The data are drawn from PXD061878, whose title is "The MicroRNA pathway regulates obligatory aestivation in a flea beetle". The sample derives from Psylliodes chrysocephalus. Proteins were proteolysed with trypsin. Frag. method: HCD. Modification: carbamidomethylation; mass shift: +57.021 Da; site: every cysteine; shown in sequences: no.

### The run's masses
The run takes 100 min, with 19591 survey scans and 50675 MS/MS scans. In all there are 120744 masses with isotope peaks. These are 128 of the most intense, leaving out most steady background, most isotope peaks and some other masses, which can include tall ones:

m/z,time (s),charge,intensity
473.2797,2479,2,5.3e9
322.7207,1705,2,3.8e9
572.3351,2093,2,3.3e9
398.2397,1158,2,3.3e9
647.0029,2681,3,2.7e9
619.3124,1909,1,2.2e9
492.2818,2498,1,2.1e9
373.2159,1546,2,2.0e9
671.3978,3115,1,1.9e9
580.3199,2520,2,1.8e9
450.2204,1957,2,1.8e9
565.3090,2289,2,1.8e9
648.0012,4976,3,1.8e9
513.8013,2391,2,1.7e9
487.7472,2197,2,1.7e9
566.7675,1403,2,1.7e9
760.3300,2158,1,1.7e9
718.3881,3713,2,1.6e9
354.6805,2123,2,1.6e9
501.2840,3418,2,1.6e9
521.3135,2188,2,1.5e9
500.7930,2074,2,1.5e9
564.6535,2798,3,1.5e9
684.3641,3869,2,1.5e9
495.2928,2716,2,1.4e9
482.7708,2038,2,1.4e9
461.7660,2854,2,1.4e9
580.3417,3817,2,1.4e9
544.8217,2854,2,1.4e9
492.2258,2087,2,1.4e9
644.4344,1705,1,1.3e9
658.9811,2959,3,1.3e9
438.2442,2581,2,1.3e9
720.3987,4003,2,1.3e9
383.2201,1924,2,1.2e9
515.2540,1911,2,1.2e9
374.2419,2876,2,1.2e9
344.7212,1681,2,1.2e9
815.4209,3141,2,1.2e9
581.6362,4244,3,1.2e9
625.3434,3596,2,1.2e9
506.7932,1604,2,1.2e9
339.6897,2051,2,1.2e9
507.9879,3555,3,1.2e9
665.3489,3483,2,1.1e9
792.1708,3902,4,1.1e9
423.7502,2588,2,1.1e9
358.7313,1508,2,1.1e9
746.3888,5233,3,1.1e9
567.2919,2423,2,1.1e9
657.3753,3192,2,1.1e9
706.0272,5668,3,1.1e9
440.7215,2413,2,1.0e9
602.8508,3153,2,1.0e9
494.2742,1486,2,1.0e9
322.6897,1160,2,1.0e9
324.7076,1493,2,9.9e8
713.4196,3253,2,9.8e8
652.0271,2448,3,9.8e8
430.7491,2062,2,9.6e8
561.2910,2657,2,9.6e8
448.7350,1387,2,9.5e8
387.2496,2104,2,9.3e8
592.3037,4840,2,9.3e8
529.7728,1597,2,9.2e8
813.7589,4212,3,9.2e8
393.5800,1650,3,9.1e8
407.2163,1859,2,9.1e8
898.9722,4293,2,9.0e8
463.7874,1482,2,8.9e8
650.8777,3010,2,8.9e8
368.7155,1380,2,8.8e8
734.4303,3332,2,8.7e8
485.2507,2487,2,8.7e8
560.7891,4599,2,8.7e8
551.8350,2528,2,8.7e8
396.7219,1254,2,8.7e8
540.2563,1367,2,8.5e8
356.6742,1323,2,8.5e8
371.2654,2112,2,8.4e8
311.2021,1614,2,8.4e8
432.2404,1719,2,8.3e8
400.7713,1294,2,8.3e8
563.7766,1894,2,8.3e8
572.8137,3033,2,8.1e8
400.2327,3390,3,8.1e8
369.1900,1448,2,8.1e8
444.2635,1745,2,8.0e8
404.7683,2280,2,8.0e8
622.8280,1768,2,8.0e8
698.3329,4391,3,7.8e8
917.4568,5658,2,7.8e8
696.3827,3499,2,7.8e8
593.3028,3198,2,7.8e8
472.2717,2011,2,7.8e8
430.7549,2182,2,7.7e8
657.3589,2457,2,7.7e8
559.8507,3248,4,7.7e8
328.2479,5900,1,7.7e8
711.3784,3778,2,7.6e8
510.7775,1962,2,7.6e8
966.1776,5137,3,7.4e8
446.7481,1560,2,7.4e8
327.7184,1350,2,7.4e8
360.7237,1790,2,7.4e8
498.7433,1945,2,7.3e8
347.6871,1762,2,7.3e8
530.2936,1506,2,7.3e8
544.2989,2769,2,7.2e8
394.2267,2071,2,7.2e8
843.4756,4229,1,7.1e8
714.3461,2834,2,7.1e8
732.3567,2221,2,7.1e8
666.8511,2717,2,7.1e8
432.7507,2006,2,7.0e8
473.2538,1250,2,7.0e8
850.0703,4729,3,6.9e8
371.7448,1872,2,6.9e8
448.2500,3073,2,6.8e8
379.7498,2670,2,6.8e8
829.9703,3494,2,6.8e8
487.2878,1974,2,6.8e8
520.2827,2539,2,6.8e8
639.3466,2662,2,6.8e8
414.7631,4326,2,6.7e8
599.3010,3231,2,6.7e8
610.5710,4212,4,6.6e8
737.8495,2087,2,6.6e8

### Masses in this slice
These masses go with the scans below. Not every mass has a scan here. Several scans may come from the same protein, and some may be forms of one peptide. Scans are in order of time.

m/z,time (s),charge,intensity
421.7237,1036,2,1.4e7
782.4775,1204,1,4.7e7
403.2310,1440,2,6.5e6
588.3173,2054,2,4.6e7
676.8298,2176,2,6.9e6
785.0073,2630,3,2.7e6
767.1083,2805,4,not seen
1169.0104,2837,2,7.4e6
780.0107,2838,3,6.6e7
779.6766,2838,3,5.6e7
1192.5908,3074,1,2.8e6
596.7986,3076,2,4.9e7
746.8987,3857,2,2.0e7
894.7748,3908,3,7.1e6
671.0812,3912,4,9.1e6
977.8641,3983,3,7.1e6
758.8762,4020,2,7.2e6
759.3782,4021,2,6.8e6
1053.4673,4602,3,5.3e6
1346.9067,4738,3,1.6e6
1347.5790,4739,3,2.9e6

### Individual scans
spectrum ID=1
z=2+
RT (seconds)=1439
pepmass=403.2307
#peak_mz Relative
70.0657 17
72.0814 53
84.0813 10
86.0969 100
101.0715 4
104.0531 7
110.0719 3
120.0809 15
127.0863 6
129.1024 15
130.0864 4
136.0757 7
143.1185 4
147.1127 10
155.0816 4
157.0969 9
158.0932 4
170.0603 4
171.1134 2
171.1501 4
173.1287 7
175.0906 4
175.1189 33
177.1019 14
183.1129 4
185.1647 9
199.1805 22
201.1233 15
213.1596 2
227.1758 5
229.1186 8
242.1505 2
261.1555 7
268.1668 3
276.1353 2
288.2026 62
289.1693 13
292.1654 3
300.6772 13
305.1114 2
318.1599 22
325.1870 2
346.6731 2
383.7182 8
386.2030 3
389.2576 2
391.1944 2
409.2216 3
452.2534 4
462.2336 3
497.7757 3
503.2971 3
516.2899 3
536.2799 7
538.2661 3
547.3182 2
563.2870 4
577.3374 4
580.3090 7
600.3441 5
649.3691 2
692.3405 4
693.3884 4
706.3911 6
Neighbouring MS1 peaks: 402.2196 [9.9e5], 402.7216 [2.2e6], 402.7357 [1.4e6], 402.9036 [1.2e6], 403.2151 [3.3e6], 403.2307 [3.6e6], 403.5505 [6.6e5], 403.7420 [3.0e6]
Possible sequences:
- VGLFQNK	very likely, 95%
Source protein: Beta-ureidopropionase (PSYICH_LOCUS9571, A0A9P0GEC2)
Assigned peaks:
| m/z | ion |
|---|---|
| 72.08 | imm(V) |
| 84.08 | imm(K-NH3) |
| 86.10 | imm(L/I) |
| 101.07 | imm(Q) |
| 120.08 | imm(F) |
| 129.10 | a2 |
| 130.09 | y1-NH3 |
| 147.11 | y1 |
| 157.10 | b2 |
| 261.16 | y2 |
| 325.19 | y5++ |
| 536.28 | y4 |
| 649.37 | y5 |
| 706.39 | y6 |

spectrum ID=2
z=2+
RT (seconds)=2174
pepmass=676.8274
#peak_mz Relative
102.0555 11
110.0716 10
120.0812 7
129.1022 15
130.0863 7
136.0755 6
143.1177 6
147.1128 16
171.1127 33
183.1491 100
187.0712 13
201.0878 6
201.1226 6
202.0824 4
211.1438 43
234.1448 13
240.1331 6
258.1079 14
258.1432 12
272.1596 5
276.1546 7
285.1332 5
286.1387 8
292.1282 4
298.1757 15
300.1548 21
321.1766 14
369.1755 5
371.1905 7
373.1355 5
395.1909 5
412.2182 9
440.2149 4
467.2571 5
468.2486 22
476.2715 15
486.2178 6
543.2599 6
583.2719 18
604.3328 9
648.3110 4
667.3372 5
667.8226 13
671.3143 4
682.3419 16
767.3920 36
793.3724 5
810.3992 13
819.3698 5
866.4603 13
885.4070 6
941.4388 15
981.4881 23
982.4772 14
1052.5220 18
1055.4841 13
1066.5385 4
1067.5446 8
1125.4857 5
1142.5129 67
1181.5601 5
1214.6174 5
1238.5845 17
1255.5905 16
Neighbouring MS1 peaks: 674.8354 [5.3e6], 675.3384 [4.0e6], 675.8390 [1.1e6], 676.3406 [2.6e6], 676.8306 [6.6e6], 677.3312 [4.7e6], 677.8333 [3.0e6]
Possible sequences:
- PLSNMQVDFSSK	near certain, 99%
Source protein: NADH dehydrogenase [ubiquinone] iron-sulfur protein 4, mitochondrial (PSYICH_LOCUS11124, A0A9P0D3W8)
Assigned peaks:
| m/z | ion |
|---|---|
| 120.08 | imm(F) |
| 129.10 | y1-H2O |
| 130.09 | y1-NH3 |
| 147.11 | y1 |
| 183.15 | a2 |
| 201.12 | internal-LS |
| 202.08 | internal-SN |
| 211.14 | b2 |
| 234.14 | y2 |
| 298.18 | b3 |
| 321.18 | y3 |
| 395.19 | b4-NH3 |
| 412.22 | b4 |
| 468.25 | y4 |
| 543.26 | b5 |
| 583.27 | y5 |
| 667.82 | precursor-H2O++ |
| 671.31 | b6 |
| 682.34 | y6 |
| 793.37 | y7-NH3 |
| 810.40 | y7 |
| 885.41 | b8 |
| 941.44 | y8 |
| 1055.48 | y9 |
| 1125.49 | y10-NH3 |
| 1142.51 | y10 |
| 1255.59 | y11 |

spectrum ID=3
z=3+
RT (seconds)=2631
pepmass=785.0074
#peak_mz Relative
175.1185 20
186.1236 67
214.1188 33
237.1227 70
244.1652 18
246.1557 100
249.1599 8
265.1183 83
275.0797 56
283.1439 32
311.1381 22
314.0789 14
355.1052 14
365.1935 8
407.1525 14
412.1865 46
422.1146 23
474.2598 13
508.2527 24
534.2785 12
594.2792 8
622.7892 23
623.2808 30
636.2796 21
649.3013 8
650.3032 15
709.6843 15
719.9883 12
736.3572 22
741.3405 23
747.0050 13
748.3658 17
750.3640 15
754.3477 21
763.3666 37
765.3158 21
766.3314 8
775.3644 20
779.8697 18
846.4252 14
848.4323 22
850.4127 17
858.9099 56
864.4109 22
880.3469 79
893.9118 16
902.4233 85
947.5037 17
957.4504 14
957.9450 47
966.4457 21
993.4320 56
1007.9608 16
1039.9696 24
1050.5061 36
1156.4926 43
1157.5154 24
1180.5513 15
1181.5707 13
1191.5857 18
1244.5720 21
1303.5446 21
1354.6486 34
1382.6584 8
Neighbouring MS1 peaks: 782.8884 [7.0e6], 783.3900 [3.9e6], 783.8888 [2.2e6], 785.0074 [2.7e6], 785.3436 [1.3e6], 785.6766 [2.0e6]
Possible sequences:
- NCM[+15.9949]QSGTSNIGHWQIDFDAR	near certain, 99%
Source protein: NADH dehydrogenase [ubiquinone] iron-sulfur protein 4, mitochondrial (PSYICH_LOCUS11124, A0A9P0D3W8)
Assigned peaks:
| m/z | ion |
|---|---|
| 175.12 | y1 |
| 246.16 | y2 |
| 275.08 | b2 |
| 422.11 | b3 |
| 508.25 | y4 |
| 594.28 | y9++ |
| 622.79 | y10++ |
| 623.28 | y5 |
| 736.36 | y6 |
| 779.87 | y13++ |
| 858.91 | y15++ |
| 864.41 | y7 |
| 893.91 | y16-NH3++ |
| 902.42 | y16++ |
| 957.45 | y17-H2O++ |
| 957.95 | y17-NH3++ |
| 966.45 | y17++ |
| 1039.97 | y18++ |
| 1050.51 | y8 |
| 1244.57 | y10 |

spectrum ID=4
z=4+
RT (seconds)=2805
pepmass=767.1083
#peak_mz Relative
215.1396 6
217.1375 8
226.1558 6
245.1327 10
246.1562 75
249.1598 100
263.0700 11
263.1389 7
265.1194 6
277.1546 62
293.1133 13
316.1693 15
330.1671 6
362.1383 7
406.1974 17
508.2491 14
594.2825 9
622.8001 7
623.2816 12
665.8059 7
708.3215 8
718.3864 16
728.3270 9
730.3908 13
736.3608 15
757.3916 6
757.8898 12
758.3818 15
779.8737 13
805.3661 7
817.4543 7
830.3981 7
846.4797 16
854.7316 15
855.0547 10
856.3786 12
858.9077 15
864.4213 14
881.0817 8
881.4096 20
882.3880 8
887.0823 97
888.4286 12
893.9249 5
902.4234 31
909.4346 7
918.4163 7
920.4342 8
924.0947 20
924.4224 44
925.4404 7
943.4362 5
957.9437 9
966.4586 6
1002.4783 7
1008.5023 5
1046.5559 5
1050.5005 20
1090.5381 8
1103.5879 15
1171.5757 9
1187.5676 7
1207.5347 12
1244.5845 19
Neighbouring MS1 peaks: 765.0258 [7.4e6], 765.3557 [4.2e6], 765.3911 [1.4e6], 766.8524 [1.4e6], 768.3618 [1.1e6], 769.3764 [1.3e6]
Possible sequences:
- IYEPPKNCMQSGTSNIGHWQIDFDAR via the M+1 peak	near certain, 99%
Source protein: NADH dehydrogenase [ubiquinone] iron-sulfur protein 4, mitochondrial (PSYICH_LOCUS11124, A0A9P0D3W8)
Assigned peaks:
| m/z | ion |
|---|---|
| 226.16 | internal-PK |
| 246.16 | y2 |
| 249.16 | a2 |
| 265.12 | internal-YE-CO |
| 277.15 | b2 |
| 293.11 | internal-YE |
| 406.20 | b3 |
| 508.25 | y4 |
| 594.28 | y9++ |
| 622.80 | y10++ |
| 623.28 | y5 |
| 665.81 | b11-H2O++ |
| 728.33 | internal-PPKNCM |
| 736.36 | y6 |
| 779.87 | y13++ |
| 830.40 | y14++ |
| 854.73 | y22+++ |
| 858.91 | y15++ |
| 864.42 | y7 |
| 887.08 | y23+++ |
| 902.42 | y16++ |
| 957.94 | y17-NH3++ |
| 966.46 | y17++ |
| 1002.48 | b8 |
| 1050.50 | y8 |
| 1187.57 | y9 |
| 1244.58 | y10 |

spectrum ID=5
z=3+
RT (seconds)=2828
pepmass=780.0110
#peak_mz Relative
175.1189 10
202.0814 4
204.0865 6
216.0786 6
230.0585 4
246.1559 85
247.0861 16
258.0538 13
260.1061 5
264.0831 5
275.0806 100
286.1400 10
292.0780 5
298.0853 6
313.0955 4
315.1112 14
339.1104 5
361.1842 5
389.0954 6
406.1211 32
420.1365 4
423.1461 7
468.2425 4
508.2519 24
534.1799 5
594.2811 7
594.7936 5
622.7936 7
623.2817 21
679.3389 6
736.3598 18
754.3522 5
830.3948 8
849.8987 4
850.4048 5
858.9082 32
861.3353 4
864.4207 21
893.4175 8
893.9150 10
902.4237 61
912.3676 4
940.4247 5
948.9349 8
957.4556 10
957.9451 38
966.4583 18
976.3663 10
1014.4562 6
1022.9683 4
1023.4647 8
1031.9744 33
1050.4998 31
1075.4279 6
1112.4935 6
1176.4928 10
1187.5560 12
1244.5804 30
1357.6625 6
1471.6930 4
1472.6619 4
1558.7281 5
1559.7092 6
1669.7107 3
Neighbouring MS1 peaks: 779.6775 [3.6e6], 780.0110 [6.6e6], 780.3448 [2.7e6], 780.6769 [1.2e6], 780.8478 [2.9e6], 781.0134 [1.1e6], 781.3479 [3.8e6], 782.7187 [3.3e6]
Possible sequences:
- NCMQSGTSNIGHWQIDFDAR via the M+1 peak	near certain, 99%
Source protein: NADH dehydrogenase [ubiquinone] iron-sulfur protein 4, mitochondrial (PSYICH_LOCUS11124, A0A9P0D3W8)
Assigned peaks:
| m/z | ion |
|---|---|
| 175.12 | y1 |
| 202.08 | internal-SN |
| 246.16 | y2 |
| 247.09 | a2 |
| 258.05 | b2-NH3 |
| 260.11 | internal-MQ |
| 264.08 | internal-CM-CO |
| 275.08 | b2 |
| 292.08 | internal-CM |
| 361.18 | y3 |
| 389.10 | b3-NH3 |
| 406.12 | b3 |
| 420.14 | internal-CMQ |
| 508.25 | y4 |
| 534.18 | b4 |
| 594.28 | y9++ |
| 622.79 | y10++ |
| 623.28 | y5 |
| 679.34 | y11++ |
| 736.36 | y6 |
| 830.39 | y14++ |
| 849.90 | y15-H2O++ |
| 850.40 | y15-H2O++ M+1 |
| 858.91 | y15++ |
| 864.42 | y7 |
| 893.42 | y16-H2O++ |
| 893.92 | y16-NH3++ |
| 902.42 | y16++ |
| 957.46 | y17-H2O++ |
| 957.95 | y17-NH3++ |
| 966.46 | y17++ |
| 1022.97 | y18-H2O++ |
| 1023.46 | y18-NH3++ |
| 1031.97 | y18++ |
| 1050.50 | y8 |
| 1075.43 | b10-H2O |
| 1187.56 | y9 |
| 1244.58 | y10 |
| 1357.66 | y11 |
| 1558.73 | y13 |

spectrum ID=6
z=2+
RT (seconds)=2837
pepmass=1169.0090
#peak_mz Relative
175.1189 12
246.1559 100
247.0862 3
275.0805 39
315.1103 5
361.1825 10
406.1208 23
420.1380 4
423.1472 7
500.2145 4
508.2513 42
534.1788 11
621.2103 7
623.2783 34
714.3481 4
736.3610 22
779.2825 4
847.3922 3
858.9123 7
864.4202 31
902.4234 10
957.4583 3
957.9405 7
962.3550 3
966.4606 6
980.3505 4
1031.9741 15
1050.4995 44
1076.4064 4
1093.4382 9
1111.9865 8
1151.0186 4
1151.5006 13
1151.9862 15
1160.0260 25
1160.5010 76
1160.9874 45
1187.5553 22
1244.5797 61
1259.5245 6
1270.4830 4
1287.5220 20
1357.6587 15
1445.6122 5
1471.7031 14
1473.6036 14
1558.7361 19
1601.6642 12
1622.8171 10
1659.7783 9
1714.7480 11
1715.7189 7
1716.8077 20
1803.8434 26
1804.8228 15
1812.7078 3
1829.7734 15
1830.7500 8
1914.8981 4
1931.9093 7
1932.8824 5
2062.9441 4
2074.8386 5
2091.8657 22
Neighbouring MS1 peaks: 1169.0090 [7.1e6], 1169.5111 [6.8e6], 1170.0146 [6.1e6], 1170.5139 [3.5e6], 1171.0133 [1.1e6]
Relative to scan 3, this peptide measures about 16.00 Da lighter. Shared peaks include that scan's y5, y6, y7, y8, y10, y15++, y16++ and y17++. Moved by the same mass, divided by the ion's charge: scan 3's b3 to 406.12, y18++ to 1031.97.
Possible sequences:
- NCMQSGTSNIGHWQIDFDAR	near certain, 99%
Source protein: NADH dehydrogenase [ubiquinone] iron-sulfur protein 4, mitochondrial (PSYICH_LOCUS11124, A0A9P0D3W8)
Assigned peaks:
| m/z | ion |
|---|---|
| 175.12 | y1 |
| 246.16 | y2 |
| 247.09 | a2 |
| 275.08 | b2 |
| 361.18 | y3 |
| 406.12 | b3 |
| 420.14 | internal-CMQ |
| 508.25 | y4 |
| 534.18 | b4 |
| 621.21 | b5 |
| 623.28 | y5 |
| 736.36 | y6 |
| 779.28 | b7 |
| 847.39 | y7-NH3 |
| 858.91 | y15++ |
| 864.42 | y7 |
| 902.42 | y16++ |
| 957.94 | y17-NH3++ |
| 962.36 | b9-H2O |
| 966.46 | y17++ |
| 980.35 | b9 |
| 1031.97 | y18++ |
| 1050.50 | y8 |
| 1076.41 | b10-NH3 |
| 1093.44 | b10 |
| 1111.99 | y19++ |
| 1160.50 | precursor-NH3++ |
| 1187.56 | y9 |
| 1244.58 | y10 |
| 1259.52 | a12 |
| 1270.48 | b12-NH3 |
| 1287.52 | b12 |
| 1357.66 | y11 |
| 1445.61 | a13 |
| 1471.70 | y12 |
| 1473.60 | b13 |
| 1558.74 | y13 |
| 1601.66 | b14 |
| 1659.78 | y14 |
| 1714.75 | b15 |
| 1716.81 | y15 |
| 1803.84 | y16 |
| 1829.77 | b16 |
| 1931.91 | y17 |
| 2062.94 | y18 |
| 2074.84 | b18-NH3 |
| 2091.87 | b18 |

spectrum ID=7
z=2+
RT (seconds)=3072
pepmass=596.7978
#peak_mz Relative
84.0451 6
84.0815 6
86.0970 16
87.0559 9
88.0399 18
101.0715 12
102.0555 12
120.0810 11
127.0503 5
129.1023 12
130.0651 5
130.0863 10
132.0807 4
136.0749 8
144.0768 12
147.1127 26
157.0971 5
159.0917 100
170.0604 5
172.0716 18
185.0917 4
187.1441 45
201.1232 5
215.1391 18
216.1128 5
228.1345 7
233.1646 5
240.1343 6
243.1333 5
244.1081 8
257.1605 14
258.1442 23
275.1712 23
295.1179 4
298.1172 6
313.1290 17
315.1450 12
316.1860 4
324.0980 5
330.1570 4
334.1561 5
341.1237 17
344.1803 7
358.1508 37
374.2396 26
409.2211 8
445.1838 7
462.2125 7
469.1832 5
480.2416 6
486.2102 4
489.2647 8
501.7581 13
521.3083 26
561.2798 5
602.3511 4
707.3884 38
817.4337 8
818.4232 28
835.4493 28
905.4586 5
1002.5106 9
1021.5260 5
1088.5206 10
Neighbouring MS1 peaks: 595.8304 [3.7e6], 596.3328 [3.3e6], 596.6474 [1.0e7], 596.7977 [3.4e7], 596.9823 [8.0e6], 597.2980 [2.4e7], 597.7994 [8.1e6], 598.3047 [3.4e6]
Possible sequences:
- NGWQWFVQK	near certain, 99%
Source protein: NADH dehydrogenase [ubiquinone] iron-sulfur protein 4, mitochondrial (PSYICH_LOCUS11124, A0A9P0D3W8)
Assigned peaks:
| m/z | ion |
|---|---|
| 84.05 | imm(Q-NH3) |
| 84.08 | imm(K-NH3) |
| 87.06 | a1 |
| 101.07 | imm(Q) |
| 120.08 | imm(F) |
| 129.10 | y1-H2O |
| 130.09 | y1-NH3 |
| 144.08 | a2 |
| 147.11 | y1 |
| 159.09 | imm(W) |
| 172.07 | b2 |
| 216.11 | internal-GW-CO |
| 228.13 | internal-VQ |
| 244.11 | internal-GW |
| 257.16 | y2-H2O |
| 258.14 | y2-NH3 |
| 275.17 | y2 |
| 315.15 | internal-WQ |
| 330.16 | a3 |
| 334.16 | internal-WF |
| 341.12 | b3-NH3 |
| 358.15 | b3 |
| 374.24 | y3 |
| 462.21 | internal-QWF |
| 469.18 | b4-NH3 |
| 486.21 | b4 |
| 521.31 | y4 |
| 561.28 | internal-QWFV |
| 707.39 | y5 |
| 818.42 | y6-NH3 |
| 835.45 | y6 |
| 1021.53 | y7 |

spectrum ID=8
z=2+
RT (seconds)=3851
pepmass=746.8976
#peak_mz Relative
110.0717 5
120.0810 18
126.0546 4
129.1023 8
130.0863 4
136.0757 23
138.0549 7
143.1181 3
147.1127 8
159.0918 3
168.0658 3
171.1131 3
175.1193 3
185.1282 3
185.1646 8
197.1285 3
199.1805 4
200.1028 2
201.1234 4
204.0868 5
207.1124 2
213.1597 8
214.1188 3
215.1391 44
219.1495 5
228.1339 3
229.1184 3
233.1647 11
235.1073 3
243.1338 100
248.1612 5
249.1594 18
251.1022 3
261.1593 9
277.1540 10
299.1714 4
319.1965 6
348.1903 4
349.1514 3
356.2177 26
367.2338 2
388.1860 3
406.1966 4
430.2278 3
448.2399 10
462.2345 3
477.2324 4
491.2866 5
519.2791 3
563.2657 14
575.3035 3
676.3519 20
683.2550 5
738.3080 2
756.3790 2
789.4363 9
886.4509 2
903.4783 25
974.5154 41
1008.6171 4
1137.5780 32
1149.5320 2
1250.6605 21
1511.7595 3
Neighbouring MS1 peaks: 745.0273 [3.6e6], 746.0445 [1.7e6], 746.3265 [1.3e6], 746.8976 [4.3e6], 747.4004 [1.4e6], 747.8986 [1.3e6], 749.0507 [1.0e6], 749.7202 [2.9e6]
Possible sequences:
- LELYANLLDEATK	near certain, 99%
Source protein: Beta-ureidopropionase (PSYICH_LOCUS9571, A0A9P0GEC2)
Assigned peaks:
| m/z | ion |
|---|---|
| 129.10 | y1-H2O |
| 130.09 | y1-NH3 |
| 136.08 | imm(Y) |
| 147.11 | y1 |
| 201.12 | internal-LD-CO |
| 207.11 | internal-YA-CO |
| 215.14 | a2 |
| 228.13 | internal-NL |
| 229.12 | internal-LD |
| 235.11 | internal-YA |
| 243.13 | b2 |
| 248.16 | y2 |
| 249.16 | internal-LY-CO |
| 277.15 | internal-LY |
| 299.17 | internal-ANL |
| 319.20 | y3 |
| 348.19 | internal-LYA |
| 349.15 | internal-YAN |
| 356.22 | b3 |
| 388.19 | internal-ELY-H2O |
| 406.20 | internal-ELY |
| 430.23 | y4-H2O |
| 448.24 | y4 |
| 462.23 | internal-LYAN |
| 477.23 | internal-ELYA |
| 491.29 | a4 |
| 519.28 | b4 |
| 563.27 | y5 |
| 676.35 | y6 |
| 789.44 | y7 |
| 886.45 | y8-NH3 |
| 903.48 | y8 |
| 974.52 | y9 |
| 1137.58 | y10 |
| 1250.66 | y11 |

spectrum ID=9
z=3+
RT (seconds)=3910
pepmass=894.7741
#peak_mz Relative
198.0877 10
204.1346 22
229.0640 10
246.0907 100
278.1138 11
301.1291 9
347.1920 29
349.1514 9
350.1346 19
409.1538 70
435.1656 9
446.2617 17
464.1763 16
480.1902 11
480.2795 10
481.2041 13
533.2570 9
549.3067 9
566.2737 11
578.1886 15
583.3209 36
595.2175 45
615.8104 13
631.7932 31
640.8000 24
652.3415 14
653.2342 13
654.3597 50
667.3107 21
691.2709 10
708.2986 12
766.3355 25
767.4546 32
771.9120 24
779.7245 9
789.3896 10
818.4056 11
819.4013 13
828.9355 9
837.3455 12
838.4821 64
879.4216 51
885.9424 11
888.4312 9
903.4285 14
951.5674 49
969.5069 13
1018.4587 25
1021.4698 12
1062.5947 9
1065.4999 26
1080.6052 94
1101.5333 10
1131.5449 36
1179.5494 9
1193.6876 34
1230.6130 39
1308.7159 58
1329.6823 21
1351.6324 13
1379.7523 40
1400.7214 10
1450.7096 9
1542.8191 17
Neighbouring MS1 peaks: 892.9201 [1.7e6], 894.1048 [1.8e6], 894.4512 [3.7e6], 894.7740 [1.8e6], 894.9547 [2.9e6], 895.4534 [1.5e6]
Possible sequences:
- DVEHGDILWNTAVVIDNHGDYLGK via the M+2 peak	near certain, 99%
Source protein: Beta-ureidopropionase (PSYICH_LOCUS9571, A0A9P0GEC2)
Assigned peaks:
| m/z | ion |
|---|---|
| 204.13 | y2 |
| 480.28 | y4 |
| 481.20 | b4 |
| 533.26 | b9++ |
| 566.27 | y10++ |
| 615.81 | y11++ |
| 631.79 | b11-H2O++ |
| 640.80 | b11++ |
| 667.31 | b12-H2O++ |
| 766.34 | b7 |
| 779.72 | y21+++ |
| 789.39 | y7 |
| 879.42 | b8 |
| 888.43 | precursor-NH3+++ |
| 903.43 | y8 |
| 1018.46 | y9 |
| 1065.50 | b9 |
| 1131.54 | y10 |
| 1179.55 | b10 |
| 1230.61 | y11 |
| 1329.68 | y12 |
| 1351.63 | b12 |
| 1400.72 | y13 |
| 1450.71 | b13 |

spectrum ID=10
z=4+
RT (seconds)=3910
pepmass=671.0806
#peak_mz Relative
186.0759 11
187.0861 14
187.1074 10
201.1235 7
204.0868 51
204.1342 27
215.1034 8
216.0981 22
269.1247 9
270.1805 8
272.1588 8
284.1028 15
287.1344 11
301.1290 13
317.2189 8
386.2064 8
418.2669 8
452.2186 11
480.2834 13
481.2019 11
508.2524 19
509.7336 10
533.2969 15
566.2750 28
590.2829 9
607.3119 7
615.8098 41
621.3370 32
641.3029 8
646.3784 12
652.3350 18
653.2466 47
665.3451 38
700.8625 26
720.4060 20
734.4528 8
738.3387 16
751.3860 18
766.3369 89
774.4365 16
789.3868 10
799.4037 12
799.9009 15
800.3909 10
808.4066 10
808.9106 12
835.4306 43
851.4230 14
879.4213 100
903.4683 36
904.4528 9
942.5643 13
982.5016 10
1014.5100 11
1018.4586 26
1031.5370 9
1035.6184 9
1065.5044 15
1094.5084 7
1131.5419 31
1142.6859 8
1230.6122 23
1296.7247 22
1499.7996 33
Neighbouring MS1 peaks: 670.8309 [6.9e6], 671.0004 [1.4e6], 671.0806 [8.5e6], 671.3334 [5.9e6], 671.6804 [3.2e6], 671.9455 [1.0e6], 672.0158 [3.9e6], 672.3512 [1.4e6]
Possible sequences:
- DVEHGDILWNTAVVIDNHGDYLGK via the M+1 peak	near certain, 99%
Source protein: Beta-ureidopropionase (PSYICH_LOCUS9571, A0A9P0GEC2)
Assigned peaks:
| m/z | ion |
|---|---|
| 187.11 | a2 |
| 204.13 | y2 |
| 215.10 | b2 |
| 216.10 | internal-NT |
| 269.12 | internal-NTA-H2O |
| 270.18 | internal-AVV |
| 272.16 | internal-TAV |
| 287.13 | internal-NTA |
| 301.13 | internal-WN |
| 317.22 | y3 |
| 386.21 | internal-NTAV |
| 452.22 | y8++ |
| 480.28 | y4 |
| 481.20 | b4 |
| 509.73 | y9++ |
| 566.28 | y10++ |
| 615.81 | y11++ |
| 652.34 | y6 |
| 653.25 | b6 |
| 665.35 | y12++ |
| 700.86 | y13++ |
| 738.34 | a7 |
| 751.39 | y14++ |
| 766.34 | b7 |
| 789.39 | y7 |
| 799.40 | y15-H2O++ |
| 799.90 | y15-NH3++ |
| 808.41 | y15++ |
| 808.91 | y15++ M+1 |
| 851.42 | a8 |
| 879.42 | b8 |
| 1018.46 | y9 |
| 1065.50 | b9 |
| 1131.54 | y10 |
| 1230.61 | y11 |

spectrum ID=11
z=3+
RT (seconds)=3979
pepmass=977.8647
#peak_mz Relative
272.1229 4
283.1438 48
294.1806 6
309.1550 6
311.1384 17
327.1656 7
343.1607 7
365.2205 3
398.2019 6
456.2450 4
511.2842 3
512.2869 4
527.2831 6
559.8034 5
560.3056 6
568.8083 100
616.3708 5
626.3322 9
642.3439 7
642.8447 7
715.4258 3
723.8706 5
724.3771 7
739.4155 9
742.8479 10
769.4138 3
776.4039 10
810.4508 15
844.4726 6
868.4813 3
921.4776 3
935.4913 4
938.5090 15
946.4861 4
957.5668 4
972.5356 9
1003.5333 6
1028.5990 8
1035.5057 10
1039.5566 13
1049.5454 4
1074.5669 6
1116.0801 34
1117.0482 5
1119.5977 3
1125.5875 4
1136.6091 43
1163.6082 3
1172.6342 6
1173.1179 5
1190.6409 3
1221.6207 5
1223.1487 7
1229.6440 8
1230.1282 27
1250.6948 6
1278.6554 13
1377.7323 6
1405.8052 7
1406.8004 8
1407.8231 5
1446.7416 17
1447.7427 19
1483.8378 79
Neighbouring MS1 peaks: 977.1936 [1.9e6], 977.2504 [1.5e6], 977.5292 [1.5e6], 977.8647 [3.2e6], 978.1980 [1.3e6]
Possible sequences: unidentified

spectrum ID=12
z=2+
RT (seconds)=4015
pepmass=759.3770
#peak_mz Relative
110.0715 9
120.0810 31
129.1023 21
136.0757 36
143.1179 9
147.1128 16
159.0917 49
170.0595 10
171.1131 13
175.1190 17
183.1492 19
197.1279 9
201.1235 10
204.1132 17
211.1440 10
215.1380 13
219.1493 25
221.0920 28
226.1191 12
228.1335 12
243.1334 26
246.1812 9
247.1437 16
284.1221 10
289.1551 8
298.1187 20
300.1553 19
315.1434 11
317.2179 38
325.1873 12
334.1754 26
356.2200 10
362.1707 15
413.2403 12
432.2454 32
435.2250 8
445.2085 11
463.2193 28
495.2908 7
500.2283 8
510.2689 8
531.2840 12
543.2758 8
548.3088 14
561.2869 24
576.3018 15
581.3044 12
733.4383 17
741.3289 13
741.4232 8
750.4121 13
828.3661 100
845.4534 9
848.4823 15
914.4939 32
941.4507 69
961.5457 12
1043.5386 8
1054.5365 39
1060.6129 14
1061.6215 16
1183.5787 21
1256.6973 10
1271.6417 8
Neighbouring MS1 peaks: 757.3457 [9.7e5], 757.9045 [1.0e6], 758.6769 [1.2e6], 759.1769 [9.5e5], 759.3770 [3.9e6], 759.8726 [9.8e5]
Possible sequences:
- YGLELISCAFTSR via the M+1 peak	near certain, 99%
Source protein: Beta-ureidopropionase (PSYICH_LOCUS9571, A0A9P0GEC2)
Assigned peaks:
| m/z | ion |
|---|---|
| 120.08 | imm(F) |
| 136.08 | imm(Y) |
| 175.12 | y1 |
| 221.09 | b2 |
| 300.16 | internal-GLE |
| 334.18 | b3 |
| 356.22 | internal-LEL |
| 413.24 | internal-GLEL |
| 435.23 | a4 |
| 445.21 | b4-H2O |
| 463.22 | b4 |
| 510.27 | y4 |
| 548.31 | a5 |
| 576.30 | b5 |
| 581.30 | y5 |
| 741.33 | y6 |
| 828.37 | y7 |
| 941.45 | y8 |
| 1054.54 | y9 |
| 1183.58 | y10 |

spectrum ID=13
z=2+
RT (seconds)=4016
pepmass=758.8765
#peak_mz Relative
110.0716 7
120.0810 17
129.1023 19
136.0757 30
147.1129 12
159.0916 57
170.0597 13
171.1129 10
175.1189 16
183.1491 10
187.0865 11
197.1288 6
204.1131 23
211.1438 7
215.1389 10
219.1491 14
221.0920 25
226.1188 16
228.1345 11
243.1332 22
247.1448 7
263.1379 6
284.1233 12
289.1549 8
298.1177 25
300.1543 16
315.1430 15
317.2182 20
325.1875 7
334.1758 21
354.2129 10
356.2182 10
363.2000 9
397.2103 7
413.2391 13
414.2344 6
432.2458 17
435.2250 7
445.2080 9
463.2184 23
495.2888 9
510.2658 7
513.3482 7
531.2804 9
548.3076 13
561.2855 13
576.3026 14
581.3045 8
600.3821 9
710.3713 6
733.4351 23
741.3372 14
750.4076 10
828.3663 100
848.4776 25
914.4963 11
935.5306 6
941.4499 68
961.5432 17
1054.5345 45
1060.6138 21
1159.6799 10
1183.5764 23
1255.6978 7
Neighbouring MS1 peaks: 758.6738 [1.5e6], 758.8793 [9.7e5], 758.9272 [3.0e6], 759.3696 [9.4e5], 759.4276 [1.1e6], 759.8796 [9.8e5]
Possible sequences:
- YGLELISCAFTSR	near certain, 99%
Source protein: Beta-ureidopropionase (PSYICH_LOCUS9571, A0A9P0GEC2)
Assigned peaks:
| m/z | ion |
|---|---|
| 120.08 | imm(F) |
| 136.08 | imm(Y) |
| 171.11 | internal-GL |
| 175.12 | y1 |
| 215.14 | internal-LE-CO |
| 221.09 | b2 |
| 243.13 | internal-LE |
| 300.15 | internal-GLE |
| 334.18 | b3 |
| 356.22 | internal-LEL |
| 363.20 | y3 |
| 413.24 | internal-GLEL |
| 435.23 | a4 |
| 445.21 | b4-H2O |
| 463.22 | b4 |
| 510.27 | y4 |
| 548.31 | a5 |
| 576.30 | b5 |
| 581.30 | y5 |
| 741.34 | y6 |
| 828.37 | y7 |
| 941.45 | y8 |
| 1054.53 | y9 |
| 1183.58 | y10 |

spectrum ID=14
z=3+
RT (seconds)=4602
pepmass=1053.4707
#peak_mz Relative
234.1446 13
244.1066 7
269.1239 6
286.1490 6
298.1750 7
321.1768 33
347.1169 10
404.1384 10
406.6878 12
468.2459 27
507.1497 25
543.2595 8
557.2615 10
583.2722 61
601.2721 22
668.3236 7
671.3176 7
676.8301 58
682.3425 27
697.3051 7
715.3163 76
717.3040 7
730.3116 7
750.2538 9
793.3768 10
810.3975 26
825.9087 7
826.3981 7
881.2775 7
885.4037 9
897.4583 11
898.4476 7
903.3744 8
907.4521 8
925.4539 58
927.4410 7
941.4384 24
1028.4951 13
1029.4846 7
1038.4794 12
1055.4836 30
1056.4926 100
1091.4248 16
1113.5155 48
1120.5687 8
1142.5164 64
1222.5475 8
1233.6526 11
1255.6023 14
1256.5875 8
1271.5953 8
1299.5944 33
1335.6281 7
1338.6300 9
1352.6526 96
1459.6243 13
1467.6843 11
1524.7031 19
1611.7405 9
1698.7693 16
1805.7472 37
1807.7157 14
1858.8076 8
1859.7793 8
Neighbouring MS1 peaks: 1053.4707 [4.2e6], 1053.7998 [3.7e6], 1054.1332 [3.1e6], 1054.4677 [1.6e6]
Possible sequences:
- ERWENPLMGWCSSGDPLSNMQVDFSSK via the M+1 peak	near certain, 99%
Source protein: NADH dehydrogenase [ubiquinone] iron-sulfur protein 4, mitochondrial (PSYICH_LOCUS11124, A0A9P0D3W8)
Assigned peaks:
| m/z | ion |
|---|---|
| 234.14 | y2 |
| 244.11 | internal-GW |
| 269.12 | b2-NH3 |
| 286.15 | b2 |
| 298.18 | internal-PLS |
| 321.18 | y3 |
| 347.12 | internal-WC |
| 404.14 | internal-GWC |
| 406.69 | b6++ |
| 468.25 | y4 |
| 543.26 | internal-PLSNM |
| 557.26 | b9++ |
| 583.27 | y5 |
| 601.27 | b4 |
| 671.32 | internal-PLSNMQ |
| 676.83 | y12++ |
| 682.34 | y6 |
| 697.31 | b5-H2O |
| 715.32 | b5 |
| 730.31 | b11++ |
| 793.38 | y7-NH3 |
| 810.40 | y7 |
| 897.46 | a7 |
| 903.37 | b15++ |
| 925.45 | b7 |
| 941.44 | y8 |
| 1028.50 | a8 |
| 1038.48 | b8-H2O |
| 1055.48 | y9 |
| 1056.49 | b8 |
| 1113.52 | b9 |
| 1142.52 | y10 |
| 1255.60 | y11 |
| 1271.60 | a10 |
| 1299.59 | b10 |
| 1335.63 | y12-NH3 |
| 1352.65 | y12 |
| 1459.62 | b11 |
| 1467.68 | y13 |
| 1524.70 | y14 |
| 1611.74 | y15 |
| 1698.77 | y16 |
| 1805.75 | b15 |
| 1858.81 | y17 |

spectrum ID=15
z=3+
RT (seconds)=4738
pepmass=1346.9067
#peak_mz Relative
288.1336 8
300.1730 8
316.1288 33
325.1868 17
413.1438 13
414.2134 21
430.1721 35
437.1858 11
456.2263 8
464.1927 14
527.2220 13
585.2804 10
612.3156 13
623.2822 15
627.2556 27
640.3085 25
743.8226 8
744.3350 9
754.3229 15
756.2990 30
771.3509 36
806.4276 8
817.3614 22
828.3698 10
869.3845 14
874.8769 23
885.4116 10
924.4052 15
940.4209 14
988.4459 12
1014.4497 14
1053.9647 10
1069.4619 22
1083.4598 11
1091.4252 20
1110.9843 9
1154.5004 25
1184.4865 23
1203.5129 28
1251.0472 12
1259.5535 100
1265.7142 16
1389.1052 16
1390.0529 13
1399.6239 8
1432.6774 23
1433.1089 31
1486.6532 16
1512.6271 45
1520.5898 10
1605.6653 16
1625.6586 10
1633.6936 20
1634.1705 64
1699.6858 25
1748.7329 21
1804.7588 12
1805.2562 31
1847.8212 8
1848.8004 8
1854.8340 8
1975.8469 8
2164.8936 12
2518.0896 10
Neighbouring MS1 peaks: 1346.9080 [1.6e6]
Possible sequences:
- WENPLMGWCSSGDPLSNMQVDFSSKDEAIEYCER via the M+1 peak	near certain, 99%
Source protein: NADH dehydrogenase [ubiquinone] iron-sulfur protein 4, mitochondrial (PSYICH_LOCUS11124, A0A9P0D3W8)
Assigned peaks:
| m/z | ion |
|---|---|
| 288.13 | a2 |
| 316.13 | b2 |
| 325.19 | internal-NPL |
| 413.14 | b3-NH3 |
| 430.17 | b3 |
| 456.23 | internal-NPLM |
| 464.19 | y3 |
| 527.22 | b4 |
| 612.32 | a5 |
| 623.28 | b5-NH3 |
| 627.26 | y4 |
| 640.31 | b5 |
| 743.82 | y12++ |
| 754.32 | b6-NH3 |
| 756.30 | y5 |
| 771.35 | b6 |
| 817.36 | y13++ |
| 828.37 | b7 |
| 869.38 | y6 |
| 874.88 | y14++ |
| 924.41 | y15++ |
| 940.42 | y7 |
| 988.45 | y16++ |
| 1014.45 | b8 |
| 1053.96 | y17++ |
| 1069.46 | y8 |
| 1110.98 | y18++ |
| 1154.50 | y19++ |
| 1184.49 | y9 |
| 1203.51 | y31+++ |
| 1251.05 | y21-NH3++ |
| 1259.55 | y21++ |
| 1389.11 | y24++ |
| 1399.62 | y11 |
| 1486.65 | y12 |
| 1512.63 | y26++ |
| 1520.59 | b13 |
| 1605.67 | y27++ |
| 1625.66 | y28-NH3++ |
| 1633.69 | y13 |
| 1634.17 | y28++ |
| 1699.69 | y29++ |
| 1748.73 | y14 |
| 1804.76 | y31++ |
| 1805.26 | y31++ M+1 |
| 1847.82 | y15 |
| 1975.85 | y16 |
| 2518.09 | y21 |

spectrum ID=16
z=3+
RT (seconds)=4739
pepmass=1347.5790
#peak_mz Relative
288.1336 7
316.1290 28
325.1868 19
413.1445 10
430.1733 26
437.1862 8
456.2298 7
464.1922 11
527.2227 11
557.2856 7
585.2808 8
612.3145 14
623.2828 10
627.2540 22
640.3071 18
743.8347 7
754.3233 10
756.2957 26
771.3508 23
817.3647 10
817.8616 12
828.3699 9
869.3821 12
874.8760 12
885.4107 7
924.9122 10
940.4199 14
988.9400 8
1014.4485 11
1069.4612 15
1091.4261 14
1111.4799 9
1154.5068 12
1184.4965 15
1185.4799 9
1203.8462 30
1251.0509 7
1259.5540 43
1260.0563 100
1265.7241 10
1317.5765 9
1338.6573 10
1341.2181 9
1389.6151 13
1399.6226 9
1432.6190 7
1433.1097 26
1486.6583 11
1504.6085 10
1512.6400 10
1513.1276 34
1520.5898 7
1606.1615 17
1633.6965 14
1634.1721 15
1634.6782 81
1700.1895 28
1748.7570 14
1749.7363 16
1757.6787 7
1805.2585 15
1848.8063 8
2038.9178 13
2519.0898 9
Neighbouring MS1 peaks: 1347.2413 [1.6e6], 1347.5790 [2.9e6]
Possible sequences:
- WENPLMGWCSSGDPLSN[+0.9840]MQVDFSSKDEAIEYCER via the M+2 peak	toss-up, 45%
- WENPLMGWCSSGDPLSNMQ[+0.9840]VDFSSKDEAIEYCER via the M+2 peak	toss-up, 40%
Source protein: NADH dehydrogenase [ubiquinone] iron-sulfur protein 4, mitochondrial (PSYICH_LOCUS11124, A0A9P0D3W8)
Assigned peaks (first sequence):
| m/z | ion |
|---|---|
| 288.13 | a2 |
| 316.13 | b2 |
| 325.19 | internal-NPL |
| 413.14 | b3-NH3 |
| 430.17 | b3 |
| 456.23 | internal-NPLM |
| 464.19 | y3 |
| 527.22 | b4 |
| 585.28 | internal-PLMGW |
| 612.31 | a5 |
| 623.28 | b5-NH3 |
| 627.25 | y4 |
| 640.31 | b5 |
| 743.83 | y12++ |
| 754.32 | b6-NH3 |
| 756.30 | y5 |
| 771.35 | b6 |
| 817.36 | y13++ |
| 817.86 | y13++ M+1 |
| 828.37 | b7 |
| 869.38 | y6 |
| 874.88 | y14++ |
| 940.42 | y7 |
| 1014.45 | b8 |
| 1069.46 | y8 |
| 1111.48 | y18++ |
| 1184.50 | y9 |
| 1203.85 | y31+++ |
| 1251.05 | y21-H2O++ |
| 1260.06 | y21++ |
| 1317.58 | y22++ |
| 1341.22 | precursor-NH3+++ |
| 1389.62 | y24++ |
| 1399.62 | y11 |
| 1433.11 | y25++ |
| 1486.66 | y12 |
| 1504.61 | y26-NH3++ |
| 1513.13 | y26++ |
| 1520.59 | b13 |
| 1606.16 | y27++ |
| 1633.70 | y13 |
| 1634.68 | y28++ |
| 1700.19 | y29++ |
| 1748.76 | y14 |
| 1805.26 | y31++ |
| 2519.09 | y21 |

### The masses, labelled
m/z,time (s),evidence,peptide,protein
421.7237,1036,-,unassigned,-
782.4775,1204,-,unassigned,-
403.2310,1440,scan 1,VGLFQNK,Beta-ureidopropionase (A0A9P0GEC2)
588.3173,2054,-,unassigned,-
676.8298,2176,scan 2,PLSNMQVDFSSK,"NADH dehydrogenase [ubiquinone] iron-sulfur protein 4, mitochondrial (A0A9P0D3W8)"
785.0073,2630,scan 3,NCM[+15.9949]QSGTSNIGHWQIDFDAR,"NADH dehydrogenase [ubiquinone] iron-sulfur protein 4, mitochondrial (A0A9P0D3W8)"
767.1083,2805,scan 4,IYEPPKNCMQSGTSNIGHWQIDFDAR via the M+1 peak,"NADH dehydrogenase [ubiquinone] iron-sulfur protein 4, mitochondrial (A0A9P0D3W8)"
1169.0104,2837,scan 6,NCMQSGTSNIGHWQIDFDAR,"NADH dehydrogenase [ubiquinone] iron-sulfur protein 4, mitochondrial (A0A9P0D3W8)"
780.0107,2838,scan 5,NCMQSGTSNIGHWQIDFDAR via the M+1 peak,"NADH dehydrogenase [ubiquinone] iron-sulfur protein 4, mitochondrial (A0A9P0D3W8)"
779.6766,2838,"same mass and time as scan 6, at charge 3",NCMQSGTSNIGHWQIDFDAR,"NADH dehydrogenase [ubiquinone] iron-sulfur protein 4, mitochondrial (A0A9P0D3W8)"
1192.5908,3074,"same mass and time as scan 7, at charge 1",NGWQWFVQK,"NADH dehydrogenase [ubiquinone] iron-sulfur protein 4, mitochondrial (A0A9P0D3W8)"
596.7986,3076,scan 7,NGWQWFVQK,"NADH dehydrogenase [ubiquinone] iron-sulfur protein 4, mitochondrial (A0A9P0D3W8)"
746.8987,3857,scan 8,LELYANLLDEATK,Beta-ureidopropionase (A0A9P0GEC2)
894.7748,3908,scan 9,DVEHGDILWNTAVVIDNHGDYLGK via the M+2 peak,Beta-ureidopropionase (A0A9P0GEC2)
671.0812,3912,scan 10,DVEHGDILWNTAVVIDNHGDYLGK via the M+1 peak,Beta-ureidopropionase (A0A9P0GEC2)
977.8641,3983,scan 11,unassigned,-
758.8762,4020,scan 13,YGLELISCAFTSR,Beta-ureidopropionase (A0A9P0GEC2)
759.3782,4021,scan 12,YGLELISCAFTSR via the M+1 peak,Beta-ureidopropionase (A0A9P0GEC2)
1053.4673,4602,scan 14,ERWENPLMGWCSSGDPLSNMQVDFSSK via the M+1 peak,"NADH dehydrogenase [ubiquinone] iron-sulfur protein 4, mitochondrial (A0A9P0D3W8)"
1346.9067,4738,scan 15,WENPLMGWCSSGDPLSNMQVDFSSKDEAIEYCER via the M+1 peak,"NADH dehydrogenase [ubiquinone] iron-sulfur protein 4, mitochondrial (A0A9P0D3W8)"
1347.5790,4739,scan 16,WENPLMGWCSSGDPLSN[+0.9840]MQVDFSSKDEAIEYCER via the M+2 peak (uncertain),"NADH dehydrogenase [ubiquinone] iron-sulfur protein 4, mitochondrial (A0A9P0D3W8)"

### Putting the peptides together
- Scans 1, 8, 9, 10, 12 and 13: 4 peptides of Beta-ureidopropionase (PSYICH_LOCUS9571, A0A9P0GEC2). These scans cover residues 50-62, 74-80, 170-193 and 362-374 of its 386 residues.
- Scans 2, 3, 4, 5, 6, 7, 14, 15 and 16: 6 peptides of NADH dehydrogenase [ubiquinone] iron-sulfur protein 4, mitochondrial (PSYICH_LOCUS11124, A0A9P0D3W8). These scans cover residues 85-155 of its 182 residues.